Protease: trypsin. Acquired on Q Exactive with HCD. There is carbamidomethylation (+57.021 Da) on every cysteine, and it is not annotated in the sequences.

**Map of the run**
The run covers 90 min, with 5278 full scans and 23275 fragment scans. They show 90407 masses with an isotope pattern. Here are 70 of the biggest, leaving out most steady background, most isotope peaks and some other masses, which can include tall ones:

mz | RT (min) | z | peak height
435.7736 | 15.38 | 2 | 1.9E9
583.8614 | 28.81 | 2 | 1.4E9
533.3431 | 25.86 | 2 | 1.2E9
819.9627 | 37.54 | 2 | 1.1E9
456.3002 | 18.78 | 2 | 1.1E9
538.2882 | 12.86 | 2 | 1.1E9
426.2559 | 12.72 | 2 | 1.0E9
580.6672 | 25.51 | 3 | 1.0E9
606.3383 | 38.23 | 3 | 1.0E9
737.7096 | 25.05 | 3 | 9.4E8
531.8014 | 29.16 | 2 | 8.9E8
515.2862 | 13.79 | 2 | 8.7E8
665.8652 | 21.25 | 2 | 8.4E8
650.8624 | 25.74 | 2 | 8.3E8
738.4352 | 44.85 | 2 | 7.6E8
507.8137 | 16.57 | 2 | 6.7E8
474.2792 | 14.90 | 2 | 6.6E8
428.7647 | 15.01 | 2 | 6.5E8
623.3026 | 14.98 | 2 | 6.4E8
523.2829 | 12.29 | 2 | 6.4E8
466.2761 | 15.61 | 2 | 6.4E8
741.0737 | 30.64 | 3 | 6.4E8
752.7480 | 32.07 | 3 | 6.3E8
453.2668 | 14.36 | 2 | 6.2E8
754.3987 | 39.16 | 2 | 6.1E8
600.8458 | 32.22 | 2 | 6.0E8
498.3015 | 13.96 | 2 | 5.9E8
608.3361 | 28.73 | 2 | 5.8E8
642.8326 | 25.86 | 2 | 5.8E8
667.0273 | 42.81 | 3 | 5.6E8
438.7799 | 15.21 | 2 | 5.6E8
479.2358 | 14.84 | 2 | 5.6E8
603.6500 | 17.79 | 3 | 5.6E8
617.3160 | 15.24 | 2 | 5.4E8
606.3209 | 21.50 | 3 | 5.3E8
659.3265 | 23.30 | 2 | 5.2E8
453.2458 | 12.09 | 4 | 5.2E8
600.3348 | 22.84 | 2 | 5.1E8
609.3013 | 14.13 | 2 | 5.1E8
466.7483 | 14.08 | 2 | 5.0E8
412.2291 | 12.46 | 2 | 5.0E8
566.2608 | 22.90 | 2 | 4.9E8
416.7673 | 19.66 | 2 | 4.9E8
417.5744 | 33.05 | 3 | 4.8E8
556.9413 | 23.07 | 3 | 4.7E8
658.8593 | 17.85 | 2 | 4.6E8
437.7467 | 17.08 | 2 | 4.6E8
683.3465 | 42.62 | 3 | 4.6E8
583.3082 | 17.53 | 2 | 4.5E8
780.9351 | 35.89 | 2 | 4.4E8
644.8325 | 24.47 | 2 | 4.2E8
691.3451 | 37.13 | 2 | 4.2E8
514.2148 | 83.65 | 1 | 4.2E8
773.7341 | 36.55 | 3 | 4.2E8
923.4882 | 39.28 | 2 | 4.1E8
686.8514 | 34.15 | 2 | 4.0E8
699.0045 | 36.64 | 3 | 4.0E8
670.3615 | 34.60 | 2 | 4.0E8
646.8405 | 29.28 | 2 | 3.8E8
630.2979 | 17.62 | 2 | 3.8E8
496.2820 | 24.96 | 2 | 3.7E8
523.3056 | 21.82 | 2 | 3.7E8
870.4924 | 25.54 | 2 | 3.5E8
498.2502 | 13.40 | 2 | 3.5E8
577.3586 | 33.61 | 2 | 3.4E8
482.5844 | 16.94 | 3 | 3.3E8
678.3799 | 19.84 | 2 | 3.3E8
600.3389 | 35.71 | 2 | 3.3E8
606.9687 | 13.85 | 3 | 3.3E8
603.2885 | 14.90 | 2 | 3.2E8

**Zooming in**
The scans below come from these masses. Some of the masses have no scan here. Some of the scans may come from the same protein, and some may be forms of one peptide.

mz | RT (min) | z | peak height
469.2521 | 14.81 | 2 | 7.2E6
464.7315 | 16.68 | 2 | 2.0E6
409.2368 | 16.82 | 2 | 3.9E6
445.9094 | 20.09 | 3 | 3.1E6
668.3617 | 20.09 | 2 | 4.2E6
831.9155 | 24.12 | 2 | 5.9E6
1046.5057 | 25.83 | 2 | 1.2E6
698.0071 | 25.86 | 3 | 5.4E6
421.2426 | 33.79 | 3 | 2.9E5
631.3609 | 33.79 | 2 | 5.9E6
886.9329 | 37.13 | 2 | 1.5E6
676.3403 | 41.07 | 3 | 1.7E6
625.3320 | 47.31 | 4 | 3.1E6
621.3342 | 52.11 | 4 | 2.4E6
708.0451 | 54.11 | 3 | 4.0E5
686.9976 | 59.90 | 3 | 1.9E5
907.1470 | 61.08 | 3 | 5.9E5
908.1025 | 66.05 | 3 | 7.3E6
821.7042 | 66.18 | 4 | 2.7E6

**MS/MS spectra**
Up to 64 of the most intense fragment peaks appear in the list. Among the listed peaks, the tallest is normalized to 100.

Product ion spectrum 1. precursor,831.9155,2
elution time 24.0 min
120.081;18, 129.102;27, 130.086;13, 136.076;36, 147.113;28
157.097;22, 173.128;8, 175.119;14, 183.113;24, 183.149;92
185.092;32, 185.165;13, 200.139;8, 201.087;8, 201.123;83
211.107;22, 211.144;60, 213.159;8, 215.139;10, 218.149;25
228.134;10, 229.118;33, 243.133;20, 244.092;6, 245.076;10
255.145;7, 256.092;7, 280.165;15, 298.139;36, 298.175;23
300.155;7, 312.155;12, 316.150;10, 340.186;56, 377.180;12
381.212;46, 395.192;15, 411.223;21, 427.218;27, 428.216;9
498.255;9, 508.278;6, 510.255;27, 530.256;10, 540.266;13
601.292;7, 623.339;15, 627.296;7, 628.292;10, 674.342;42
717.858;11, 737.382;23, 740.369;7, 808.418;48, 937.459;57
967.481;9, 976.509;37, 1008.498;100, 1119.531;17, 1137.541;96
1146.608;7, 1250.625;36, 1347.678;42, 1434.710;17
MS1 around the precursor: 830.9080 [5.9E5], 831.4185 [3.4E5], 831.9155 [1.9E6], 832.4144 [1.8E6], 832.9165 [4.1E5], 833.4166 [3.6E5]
Fragment ions:
129.10,y1-H2O
130.09,y1-NH3
136.08,imm. Y
147.11,y1
157.10,internal SP-CO
183.15,internal PL-CO
185.09,internal SP
200.14,y2-H2O
201.09,internal EA
201.12,a2
211.11,b2-H2O
211.14,internal PL
215.14,internal LE-CO
218.15,y2
228.13,internal NL
229.12,b2
243.13,internal LE
280.17,internal SPL-H2O
298.14,b3-H2O
298.18,internal SPL
316.15,b3
340.19,internal PLE
381.21,y3
395.19,b4-H2O
411.22,internal PLEA
427.22,internal SPLE
428.22,internal EANL
508.28,b5-H2O
510.26,y4
540.27,internal PLEAE
623.34,y5
674.34,y12^2+
717.86,y13^2+
737.38,y6
808.42,y7
937.46,y8
1008.50,y9
1119.53,y10-H2O
1137.54,y10
1250.63,y11
1347.68,y12
1434.71,y13
Call: EVSPLEAEANLEYAK, probability 99%
From: Outer membrane efflux protein (Cthe_1764, A3DGA6, Acetivibrio thermocellus)

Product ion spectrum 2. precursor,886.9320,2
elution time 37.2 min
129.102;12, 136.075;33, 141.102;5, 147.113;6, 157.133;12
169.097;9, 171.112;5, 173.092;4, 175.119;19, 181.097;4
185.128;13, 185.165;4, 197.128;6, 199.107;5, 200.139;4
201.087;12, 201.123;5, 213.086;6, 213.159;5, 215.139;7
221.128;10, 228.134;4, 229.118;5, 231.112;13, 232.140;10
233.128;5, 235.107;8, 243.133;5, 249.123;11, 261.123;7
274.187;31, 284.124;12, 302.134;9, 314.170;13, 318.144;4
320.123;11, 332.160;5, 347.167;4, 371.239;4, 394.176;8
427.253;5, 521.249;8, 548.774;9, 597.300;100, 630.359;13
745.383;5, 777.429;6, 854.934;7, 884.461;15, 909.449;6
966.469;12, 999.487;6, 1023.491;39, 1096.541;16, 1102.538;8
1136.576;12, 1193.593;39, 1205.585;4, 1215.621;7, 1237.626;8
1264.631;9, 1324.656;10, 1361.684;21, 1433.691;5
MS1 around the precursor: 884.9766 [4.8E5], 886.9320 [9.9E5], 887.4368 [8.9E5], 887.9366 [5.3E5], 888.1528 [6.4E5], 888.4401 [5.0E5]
Fragment ions:
136.08,imm. Y
141.10,internal PA-CO
169.10,internal PA
175.12,y1
213.09,internal PD
221.13,a2
231.11,b2-H2O
233.13,internal YP-CO
249.12,b2
261.12,internal YP
274.19,y2
332.16,internal YPA
394.18,b3-H2O
548.77,y10^2+
597.30,y11^2+
884.46,y8
999.49,y9
1096.54,y10
1193.59,y11
1264.63,y12
1361.68,y13
Call: FTYPAPPDFTGSAFVR, probability 99%
From: Putative spermidine/putrescine transport system substrate-binding protein (SAMN05660923_00003, A0A1H2PZG2, Tepidimicrobium xylanilyticum)

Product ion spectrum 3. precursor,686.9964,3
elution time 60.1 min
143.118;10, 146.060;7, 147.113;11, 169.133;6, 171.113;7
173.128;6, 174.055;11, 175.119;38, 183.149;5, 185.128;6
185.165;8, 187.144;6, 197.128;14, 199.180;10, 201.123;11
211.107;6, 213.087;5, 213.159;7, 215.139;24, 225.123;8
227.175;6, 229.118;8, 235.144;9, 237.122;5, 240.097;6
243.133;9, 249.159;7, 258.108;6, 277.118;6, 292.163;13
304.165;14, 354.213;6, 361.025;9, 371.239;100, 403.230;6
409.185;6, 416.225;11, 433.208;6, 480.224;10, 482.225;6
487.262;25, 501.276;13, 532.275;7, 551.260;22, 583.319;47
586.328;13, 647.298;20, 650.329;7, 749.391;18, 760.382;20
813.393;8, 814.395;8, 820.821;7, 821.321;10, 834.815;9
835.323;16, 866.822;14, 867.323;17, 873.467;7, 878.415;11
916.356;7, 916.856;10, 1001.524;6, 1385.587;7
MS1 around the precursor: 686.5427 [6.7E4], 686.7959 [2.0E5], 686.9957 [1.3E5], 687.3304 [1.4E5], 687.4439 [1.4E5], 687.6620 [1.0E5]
Fragment ions: none made
Call: no peptide assigned

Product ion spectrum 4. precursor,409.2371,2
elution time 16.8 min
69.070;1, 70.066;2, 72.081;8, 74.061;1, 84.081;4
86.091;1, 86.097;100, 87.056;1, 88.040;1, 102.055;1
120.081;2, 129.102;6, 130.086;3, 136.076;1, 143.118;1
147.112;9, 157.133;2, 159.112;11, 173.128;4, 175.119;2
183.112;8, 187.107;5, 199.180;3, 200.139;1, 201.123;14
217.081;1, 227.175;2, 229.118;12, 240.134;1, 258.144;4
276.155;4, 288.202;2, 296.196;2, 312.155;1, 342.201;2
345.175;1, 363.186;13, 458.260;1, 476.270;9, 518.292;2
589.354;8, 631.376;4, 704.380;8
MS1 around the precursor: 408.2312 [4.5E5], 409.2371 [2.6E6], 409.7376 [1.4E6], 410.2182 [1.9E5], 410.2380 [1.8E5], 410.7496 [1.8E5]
Fragment ions:
84.08,imm. K-NH3
86.10,imm. L/I
88.04,imm. D
102.06,imm. E
129.10,y1-H2O
130.09,y1-NH3
147.11,y1
199.18,internal IL-CO
201.12,a2
217.08,internal SE
227.18,internal IL
229.12,b2
258.14,y2-H2O
276.16,y2
342.20,b3
345.18,y3-H2O
363.19,y3
458.26,y4-H2O
476.27,y4
589.35,y5
704.38,y6
Call: LDILSEK, probability 95%
From: Outer membrane efflux protein (Cthe_1764, A3DGA6, Acetivibrio thermocellus)

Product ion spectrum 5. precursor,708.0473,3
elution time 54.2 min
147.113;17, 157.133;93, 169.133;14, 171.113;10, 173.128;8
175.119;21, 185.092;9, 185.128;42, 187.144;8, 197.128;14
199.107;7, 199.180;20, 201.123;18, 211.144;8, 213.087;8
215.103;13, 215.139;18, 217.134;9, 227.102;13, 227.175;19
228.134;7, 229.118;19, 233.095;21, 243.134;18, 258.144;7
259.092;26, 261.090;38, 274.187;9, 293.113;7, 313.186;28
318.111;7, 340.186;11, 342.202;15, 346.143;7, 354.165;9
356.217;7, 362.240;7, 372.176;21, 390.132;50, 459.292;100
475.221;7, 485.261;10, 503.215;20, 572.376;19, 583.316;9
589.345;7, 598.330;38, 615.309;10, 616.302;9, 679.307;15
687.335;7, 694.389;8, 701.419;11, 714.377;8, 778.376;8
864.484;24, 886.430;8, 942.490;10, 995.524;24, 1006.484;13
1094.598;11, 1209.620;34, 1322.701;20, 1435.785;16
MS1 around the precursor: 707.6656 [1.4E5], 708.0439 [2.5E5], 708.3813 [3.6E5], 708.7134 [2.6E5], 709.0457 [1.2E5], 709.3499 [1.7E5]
Fragment ions:
147.11,y1
157.13,a2
185.13,b2
313.19,internal PSK
340.19,internal EIP
342.20,internal LID
354.17,internal EEI-H2O
356.22,internal EIL
362.24,y3
372.18,internal EEI
390.13,internal MEE
459.29,y4
475.22,internal IDVM[Oxidation]
485.26,internal EEIL
503.22,internal IMEE
572.38,y5
687.34,b6
701.42,y6
995.52,y8
1094.60,y9
1209.62,y10
1322.70,y11
1435.79,y12
Call: AIMEEILIDVM[Oxidation]FEIPSKK, probability 99%
From: ATP-dependent Clp protease ATP-binding subunit ClpX (clpX, L7VRN4, Thermoclostridium stercorarium)

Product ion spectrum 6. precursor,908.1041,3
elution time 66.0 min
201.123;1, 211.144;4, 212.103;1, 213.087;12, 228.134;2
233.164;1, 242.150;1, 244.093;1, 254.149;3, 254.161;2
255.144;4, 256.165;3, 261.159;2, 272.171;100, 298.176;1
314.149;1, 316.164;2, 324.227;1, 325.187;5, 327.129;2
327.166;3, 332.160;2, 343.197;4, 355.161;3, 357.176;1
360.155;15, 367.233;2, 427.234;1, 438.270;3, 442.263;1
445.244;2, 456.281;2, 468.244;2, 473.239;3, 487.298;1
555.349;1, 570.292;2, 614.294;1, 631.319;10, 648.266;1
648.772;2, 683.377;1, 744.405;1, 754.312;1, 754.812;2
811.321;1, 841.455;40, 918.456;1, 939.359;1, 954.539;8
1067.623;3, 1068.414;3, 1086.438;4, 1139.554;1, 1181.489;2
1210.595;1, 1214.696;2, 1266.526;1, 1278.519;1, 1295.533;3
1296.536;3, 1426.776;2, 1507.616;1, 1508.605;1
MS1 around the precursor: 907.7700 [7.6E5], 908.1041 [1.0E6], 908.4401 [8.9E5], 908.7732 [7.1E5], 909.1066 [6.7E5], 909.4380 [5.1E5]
Fragment ions: none made
Call: not identified

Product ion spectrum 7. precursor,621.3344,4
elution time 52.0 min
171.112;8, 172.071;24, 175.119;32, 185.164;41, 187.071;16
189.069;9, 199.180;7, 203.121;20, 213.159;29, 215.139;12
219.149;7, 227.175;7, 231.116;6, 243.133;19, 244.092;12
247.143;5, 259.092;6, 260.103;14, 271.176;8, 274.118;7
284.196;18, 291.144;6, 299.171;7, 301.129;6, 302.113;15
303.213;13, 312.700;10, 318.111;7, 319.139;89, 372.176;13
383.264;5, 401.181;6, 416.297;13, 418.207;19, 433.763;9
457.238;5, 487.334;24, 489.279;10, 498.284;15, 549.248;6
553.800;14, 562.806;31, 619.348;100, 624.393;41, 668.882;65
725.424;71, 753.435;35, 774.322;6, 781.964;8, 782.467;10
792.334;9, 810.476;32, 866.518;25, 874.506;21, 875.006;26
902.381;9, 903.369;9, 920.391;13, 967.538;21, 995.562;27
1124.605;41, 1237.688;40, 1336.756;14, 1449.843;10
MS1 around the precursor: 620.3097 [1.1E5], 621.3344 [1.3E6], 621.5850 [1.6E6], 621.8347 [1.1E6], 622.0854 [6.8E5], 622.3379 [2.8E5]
Fragment ions:
171.11,internal GI
172.07,b2
175.12,y1
185.16,internal LV-CO
187.07,internal GE
189.07,internal MG
199.18,internal IL-CO
203.12,internal VM-CO
213.16,internal LV
215.14,internal LE-CO
219.15,internal FV-CO
227.18,internal IL
231.12,internal VM
243.13,internal LE
244.09,internal GEG
247.14,internal FV
259.09,internal EE
284.20,internal GIL
291.14,a3
299.17,internal GAGI
301.13,b3-H2O
302.11,b3-NH3
303.21,y2
312.70,y5^2+
318.11,internal MGE
319.14,b3
372.18,internal LEE
383.26,internal GILV
401.18,b4-NH3
416.30,y3
418.21,b4
433.76,y7^2+
487.33,y4
489.28,y8-H2O^2+
498.28,y8^2+
549.25,b5
553.80,y9-H2O^2+
562.81,y9^2+
619.35,y10^2+
624.39,y5
668.88,y11^2+
725.42,y12^2+
753.44,y6
774.32,b8-H2O
781.96,y13^2+
782.47,y13^2+ 13C
792.33,b8
810.48,y14^2+
866.52,y7
874.51,y16^2+
875.01,y16^2+ 13C
902.38,b10-H2O
903.37,b10-NH3
920.39,b10
967.54,y18^2+
995.56,y8
1124.61,y9
1237.69,y10
1336.76,y11
1449.84,y12
Call: NGFVMGEGAGILVLEELEHALKR, probability 75%

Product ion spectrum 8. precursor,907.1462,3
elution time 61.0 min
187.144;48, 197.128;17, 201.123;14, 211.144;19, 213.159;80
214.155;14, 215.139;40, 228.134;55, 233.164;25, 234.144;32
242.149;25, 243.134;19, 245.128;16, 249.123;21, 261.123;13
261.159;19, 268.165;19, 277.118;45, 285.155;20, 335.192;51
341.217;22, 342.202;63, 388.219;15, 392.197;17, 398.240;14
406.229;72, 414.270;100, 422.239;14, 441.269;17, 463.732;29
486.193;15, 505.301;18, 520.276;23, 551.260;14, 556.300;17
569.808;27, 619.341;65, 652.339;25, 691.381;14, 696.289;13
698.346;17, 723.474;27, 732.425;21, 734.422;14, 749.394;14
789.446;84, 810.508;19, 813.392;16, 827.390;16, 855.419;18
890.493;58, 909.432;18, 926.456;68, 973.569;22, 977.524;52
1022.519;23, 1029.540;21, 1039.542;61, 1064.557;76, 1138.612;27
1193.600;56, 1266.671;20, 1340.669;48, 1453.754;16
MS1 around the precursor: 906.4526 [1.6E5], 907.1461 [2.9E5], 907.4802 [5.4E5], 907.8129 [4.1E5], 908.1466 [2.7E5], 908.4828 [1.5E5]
Fragment ions:
213.16,b2
214.16,internal QL-CO
215.14,internal LE-CO
228.13,internal VQ
233.16,internal LF-CO
234.14,y2
242.15,internal QL
243.13,internal LE
249.12,internal FE-CO
261.16,internal LF
277.12,internal FE
285.16,internal GIN
335.19,y3
341.22,internal LVQ
342.20,b3
388.22,y4-H2O
398.24,internal NALV
406.23,y4
441.27,b4
505.30,y5
556.30,b5
619.34,y6
732.43,y7
789.45,y8
855.42,b8
890.49,y9
909.43,b9-NH3
926.46,b9
977.52,y10
1022.52,b10-NH3
1039.54,b10
1064.56,y11
1138.61,b11
1193.60,y12
1266.67,b12
1340.67,y13
1453.75,y14
Call: VLEVDGQNALVQLFESSTGINVATSK, probability 99%
From: V-type ATP synthase beta chain (atpB, A3DHP1, Acetivibrio thermocellus)

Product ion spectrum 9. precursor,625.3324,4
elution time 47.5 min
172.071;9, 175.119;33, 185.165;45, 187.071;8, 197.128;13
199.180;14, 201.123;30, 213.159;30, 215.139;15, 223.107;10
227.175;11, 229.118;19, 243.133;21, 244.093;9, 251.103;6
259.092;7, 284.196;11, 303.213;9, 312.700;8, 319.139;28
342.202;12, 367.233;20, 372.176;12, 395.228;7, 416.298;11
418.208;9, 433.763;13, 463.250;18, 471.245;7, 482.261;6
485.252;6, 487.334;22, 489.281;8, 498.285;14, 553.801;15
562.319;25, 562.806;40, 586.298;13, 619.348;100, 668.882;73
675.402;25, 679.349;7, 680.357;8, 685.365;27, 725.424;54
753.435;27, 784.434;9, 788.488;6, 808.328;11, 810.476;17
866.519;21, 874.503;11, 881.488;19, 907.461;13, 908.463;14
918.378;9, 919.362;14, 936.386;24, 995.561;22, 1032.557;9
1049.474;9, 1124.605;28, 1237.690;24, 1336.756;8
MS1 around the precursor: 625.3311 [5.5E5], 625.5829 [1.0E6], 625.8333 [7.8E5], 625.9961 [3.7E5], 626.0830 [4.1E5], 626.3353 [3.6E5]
Fragment ions:
172.07,b2
175.12,y1
185.17,internal LV-CO
187.07,internal GE
199.18,internal IL-CO
213.16,internal LV
215.14,internal LE-CO
227.18,internal IL
243.13,internal LE
244.09,internal GEG
259.09,internal EE
284.20,internal GIL
303.21,y2
312.70,y5^2+
319.14,b3
342.20,internal VLE
372.18,internal LEE
416.30,y3
418.21,b4
433.76,y7^2+
471.25,internal VLEE
487.33,y4
489.28,y8-H2O^2+
498.29,y8^2+
553.80,y9-H2O^2+
562.81,y9^2+
619.35,y10^2+
668.88,y11^2+
725.42,y12^2+
753.44,y6
808.33,b8
810.48,y14^2+
866.52,y7
874.50,y16^2+
918.38,b10-H2O
919.36,b10-NH3
936.39,b10
995.56,y8
1049.47,b11
1124.61,y9
1237.69,y10
1336.76,y11
Call: NGFVM[Oxidation]GEGAGILVLEELEHALKR, probability 75%

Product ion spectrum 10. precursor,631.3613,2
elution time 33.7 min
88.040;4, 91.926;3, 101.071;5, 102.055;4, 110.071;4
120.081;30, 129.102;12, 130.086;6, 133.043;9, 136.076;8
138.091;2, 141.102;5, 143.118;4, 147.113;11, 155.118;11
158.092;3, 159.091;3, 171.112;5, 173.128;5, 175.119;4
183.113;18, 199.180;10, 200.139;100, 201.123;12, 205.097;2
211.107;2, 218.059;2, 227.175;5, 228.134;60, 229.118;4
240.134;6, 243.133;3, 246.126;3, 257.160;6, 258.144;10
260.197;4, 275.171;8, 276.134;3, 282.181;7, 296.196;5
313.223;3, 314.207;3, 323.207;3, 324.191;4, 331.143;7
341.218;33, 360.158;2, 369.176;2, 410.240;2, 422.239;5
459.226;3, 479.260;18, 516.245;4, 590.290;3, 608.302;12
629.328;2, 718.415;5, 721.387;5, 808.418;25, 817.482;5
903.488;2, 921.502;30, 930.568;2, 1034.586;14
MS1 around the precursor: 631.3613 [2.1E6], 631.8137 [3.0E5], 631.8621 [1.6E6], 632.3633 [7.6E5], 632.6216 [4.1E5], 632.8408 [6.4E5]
Fragment ions:
101.07,imm. Q
102.06,imm. E
120.08,imm. F
129.10,y1-H2O
130.09,y1-NH3
147.11,y1
173.13,internal LS-CO
183.11,internal LS-H2O
199.18,internal LI-CO
200.14,a2
201.12,internal LS
205.10,internal GF
211.11,b2-NH3
227.18,internal LI
228.13,b2
243.13,internal IE
257.16,y2-H2O
258.14,y2-NH3
275.17,y2
276.13,internal FQ
296.20,internal ILS-H2O
313.22,a3
314.21,internal ILS
323.21,b3-H2O
324.19,b3-NH3
341.22,b3
422.24,y3
479.26,y4
590.29,y5-H2O
608.30,y5
721.39,y6
808.42,y7
903.49,y8-H2O
921.50,y8
1034.59,y9
Call: NLILSIEGFQK, probability 99%
From: Outer membrane efflux protein (Cthe_1764, A3DGA6, Acetivibrio thermocellus)

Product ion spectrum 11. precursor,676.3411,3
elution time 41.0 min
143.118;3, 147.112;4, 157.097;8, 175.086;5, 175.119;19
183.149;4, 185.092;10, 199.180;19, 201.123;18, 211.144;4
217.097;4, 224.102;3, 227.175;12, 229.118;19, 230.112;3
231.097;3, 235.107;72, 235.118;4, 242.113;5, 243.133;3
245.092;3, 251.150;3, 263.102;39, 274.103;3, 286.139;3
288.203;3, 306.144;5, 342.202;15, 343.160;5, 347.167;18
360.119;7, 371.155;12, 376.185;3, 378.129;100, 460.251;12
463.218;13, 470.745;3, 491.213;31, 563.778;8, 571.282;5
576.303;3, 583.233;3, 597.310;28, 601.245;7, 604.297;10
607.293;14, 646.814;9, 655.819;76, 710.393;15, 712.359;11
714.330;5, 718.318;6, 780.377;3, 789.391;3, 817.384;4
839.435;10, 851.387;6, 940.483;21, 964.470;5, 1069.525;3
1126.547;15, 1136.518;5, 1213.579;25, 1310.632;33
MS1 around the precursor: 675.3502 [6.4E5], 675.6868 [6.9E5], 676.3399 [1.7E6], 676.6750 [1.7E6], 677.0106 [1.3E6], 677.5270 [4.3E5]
Fragment ions:
157.10,internal PS-CO
175.12,y1
183.15,internal IP-CO
185.09,internal PS
199.18,internal II-CO
201.12,internal DI-CO
211.14,internal IP
224.10,internal PSG-H2O
227.18,internal II
229.12,internal DI
231.10,internal ET
235.11,a2
242.11,internal PSG
243.13,internal EI
245.09,b2-H2O
251.15,internal IH
263.10,b2
274.10,internal SGE
286.14,internal IGD
342.20,internal DII
347.17,y3
360.12,b3-H2O
371.16,internal PSGE
376.19,internal FDI
378.13,b3
460.25,y4
463.22,a4
470.75,y8^2+
491.21,b4
563.78,y10^2+
576.30,a5
597.31,y5
601.25,internal PSGETE
604.30,b5
607.29,y11^2+
646.81,y12-H2O^2+
655.82,y12^2+
710.39,y6
712.36,y13^2+
839.44,y7
940.48,y8
1069.53,y9
1126.55,y10
1213.58,y11
1310.63,y12
Call: DFDIIIPSGETEIHIGDR, probability 99%
From: Trk system potassium uptake protein TrkA (Cthe_3183, A3DK99, Acetivibrio thermocellus)

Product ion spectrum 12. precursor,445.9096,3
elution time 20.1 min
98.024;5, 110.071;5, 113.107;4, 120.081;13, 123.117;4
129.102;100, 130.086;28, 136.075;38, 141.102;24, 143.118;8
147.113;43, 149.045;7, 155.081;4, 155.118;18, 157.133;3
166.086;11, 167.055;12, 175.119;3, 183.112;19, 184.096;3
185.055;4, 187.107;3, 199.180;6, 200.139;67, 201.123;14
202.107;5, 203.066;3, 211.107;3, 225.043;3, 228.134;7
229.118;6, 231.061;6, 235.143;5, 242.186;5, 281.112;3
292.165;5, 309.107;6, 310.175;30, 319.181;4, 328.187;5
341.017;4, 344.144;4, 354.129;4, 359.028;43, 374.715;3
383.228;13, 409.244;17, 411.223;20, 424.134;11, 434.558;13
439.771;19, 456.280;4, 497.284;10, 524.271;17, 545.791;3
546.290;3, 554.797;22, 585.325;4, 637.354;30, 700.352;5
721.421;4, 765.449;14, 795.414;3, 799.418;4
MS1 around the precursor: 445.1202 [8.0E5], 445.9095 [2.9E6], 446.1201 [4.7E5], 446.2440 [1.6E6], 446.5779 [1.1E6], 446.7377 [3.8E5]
Fragment ions:
129.10,y1-H2O
130.09,y1-NH3
136.08,imm. Y
147.11,y1
200.14,a2
201.12,internal ID-CO
203.07,internal DD-CO
211.11,b2-NH3
228.13,b2
229.12,internal ID
231.06,internal DD
242.19,internal LK
292.17,y2-H2O
310.18,y2
319.18,y5^2+
328.19,internal LDV
344.14,internal IDD
374.72,y6-NH3^2+
383.23,y6^2+
409.24,y3
439.77,y7^2+
456.28,internal KLDV
497.28,y8^2+
524.27,y4
545.79,y9-H2O^2+
546.29,y9-H2O^2+ 13C
554.80,y9^2+
637.35,y5
765.45,y6
Call: NIDDLKLDVYK, probability 99%
From: Outer membrane efflux protein (Cthe_1764, A3DGA6, Acetivibrio thermocellus)

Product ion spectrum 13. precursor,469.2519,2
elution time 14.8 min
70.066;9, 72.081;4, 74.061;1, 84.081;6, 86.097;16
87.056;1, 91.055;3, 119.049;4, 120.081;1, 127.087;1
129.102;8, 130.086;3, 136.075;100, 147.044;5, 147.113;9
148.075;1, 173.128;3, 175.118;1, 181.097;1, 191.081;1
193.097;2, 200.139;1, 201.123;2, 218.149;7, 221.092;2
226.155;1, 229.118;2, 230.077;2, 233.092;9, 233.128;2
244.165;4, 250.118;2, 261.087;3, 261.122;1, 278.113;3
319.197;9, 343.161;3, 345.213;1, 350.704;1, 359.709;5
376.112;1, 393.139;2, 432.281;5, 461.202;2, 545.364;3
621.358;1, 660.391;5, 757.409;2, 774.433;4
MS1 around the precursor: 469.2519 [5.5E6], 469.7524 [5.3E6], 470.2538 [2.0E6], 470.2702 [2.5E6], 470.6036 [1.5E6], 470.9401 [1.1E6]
Fragment ions:
74.06,imm. T
84.08,imm. K-NH3
86.10,imm. L/I
87.06,imm. N
129.10,y1-H2O
130.09,y1-NH3
136.08,imm. Y
147.11,y1
200.14,y2-H2O
201.12,y2-NH3
218.15,y2
229.12,internal DL
230.08,internal ND
250.12,a2
261.09,b2-NH3
278.11,b2
319.20,y3
343.16,internal NDL
376.11,b3-NH3
393.14,b3
432.28,y4
545.36,y5
660.39,y6
757.41,y7-NH3
774.43,y7
Call: YNDLLTAK, probability 99%
From: Outer membrane efflux protein (Cthe_1764, A3DGA6, Acetivibrio thermocellus)

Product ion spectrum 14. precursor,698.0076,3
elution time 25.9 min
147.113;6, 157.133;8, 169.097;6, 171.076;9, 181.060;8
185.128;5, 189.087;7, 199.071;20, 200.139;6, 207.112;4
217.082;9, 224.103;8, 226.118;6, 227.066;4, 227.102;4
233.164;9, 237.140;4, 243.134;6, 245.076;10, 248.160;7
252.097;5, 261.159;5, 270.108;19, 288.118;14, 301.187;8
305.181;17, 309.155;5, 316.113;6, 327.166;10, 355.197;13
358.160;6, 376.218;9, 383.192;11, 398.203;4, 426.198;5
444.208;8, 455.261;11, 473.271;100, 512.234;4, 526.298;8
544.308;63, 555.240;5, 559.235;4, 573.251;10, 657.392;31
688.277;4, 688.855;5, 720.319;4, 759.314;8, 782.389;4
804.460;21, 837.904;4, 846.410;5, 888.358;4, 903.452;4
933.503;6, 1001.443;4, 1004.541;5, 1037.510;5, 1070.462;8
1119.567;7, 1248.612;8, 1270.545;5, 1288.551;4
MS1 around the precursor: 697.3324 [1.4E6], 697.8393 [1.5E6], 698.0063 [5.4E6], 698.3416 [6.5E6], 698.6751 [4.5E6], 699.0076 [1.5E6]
Fragment ions:
147.11,y1
157.13,internal AL-CO
169.10,internal AP
185.13,internal AL
189.09,a2
199.07,b2-H2O
200.14,internal AK
217.08,b2
226.12,internal PAG
227.07,internal ED-H2O
233.16,internal FL-CO
237.14,y5^2+
243.13,internal LE
245.08,internal ED
248.16,y2
261.16,internal FL
270.11,b3-H2O
288.12,b3
305.18,y3
316.11,internal EDA
327.17,internal PAGT
358.16,internal LED
376.22,y4
383.19,b4-H2O
444.21,internal EDAK
455.26,y5-H2O
473.27,y5
512.23,b5-H2O
526.30,y6-H2O
544.31,y6
657.39,y7
688.86,y13^2+
804.46,y8
846.41,y16^2+
933.50,y9
1004.54,y10
1070.46,b10-H2O
1119.57,y11
1248.61,y12
1270.55,b12-H2O
1288.55,b12
Call: ESALEDAKEDAEFLAPAGTK, probability 99%
From: Outer membrane efflux protein (Cthe_1764, A3DGA6, Acetivibrio thermocellus)

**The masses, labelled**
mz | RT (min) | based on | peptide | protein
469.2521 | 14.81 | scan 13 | YNDLLTAK | Outer membrane efflux protein (A3DGA6)
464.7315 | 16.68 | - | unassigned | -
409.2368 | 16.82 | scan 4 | LDILSEK | Outer membrane efflux protein (A3DGA6)
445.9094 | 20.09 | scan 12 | NIDDLKLDVYK | Outer membrane efflux protein (A3DGA6)
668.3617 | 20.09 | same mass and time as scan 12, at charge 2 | NIDDLKLDVYK | Outer membrane efflux protein (A3DGA6)
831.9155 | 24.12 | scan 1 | EVSPLEAEANLEYAK | Outer membrane efflux protein (A3DGA6)
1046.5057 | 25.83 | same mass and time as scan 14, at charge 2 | ESALEDAKEDAEFLAPAGTK | Outer membrane efflux protein (A3DGA6)
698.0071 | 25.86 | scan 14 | ESALEDAKEDAEFLAPAGTK | Outer membrane efflux protein (A3DGA6)
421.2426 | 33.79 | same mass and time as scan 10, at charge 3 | NLILSIEGFQK | Outer membrane efflux protein (A3DGA6)
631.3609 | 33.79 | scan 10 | NLILSIEGFQK | Outer membrane efflux protein (A3DGA6)
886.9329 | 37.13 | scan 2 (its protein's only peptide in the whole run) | FTYPAPPDFTGSAFVR | Putative spermidine/putrescine transport system substrate-binding protein (A0A1H2PZG2) (rests on one peptide)
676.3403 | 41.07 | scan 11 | DFDIIIPSGETEIHIGDR | Trk system potassium uptake protein TrkA (A3DK99)
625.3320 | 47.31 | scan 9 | NGFVM[Oxidation]GEGAGILVLEELEHALKR (uncertain) | -
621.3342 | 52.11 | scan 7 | NGFVMGEGAGILVLEELEHALKR (uncertain) | -
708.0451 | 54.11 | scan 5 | AIMEEILIDVM[Oxidation]FEIPSKK | clpX
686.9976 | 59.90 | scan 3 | unassigned | -
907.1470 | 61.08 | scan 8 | VLEVDGQNALVQLFESSTGINVATSK | atpB
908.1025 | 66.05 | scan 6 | unassigned | -
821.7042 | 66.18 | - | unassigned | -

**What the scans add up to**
- Scans 1, 4, 10, 12, 13 and 14: 6 peptides of Outer membrane efflux protein (Cthe_1764, A3DGA6, Acetivibrio thermocellus). These scans cover residues 27-37, 57-76, 87-101, 107-117, 136-142 and 288-295 of its 362 residues.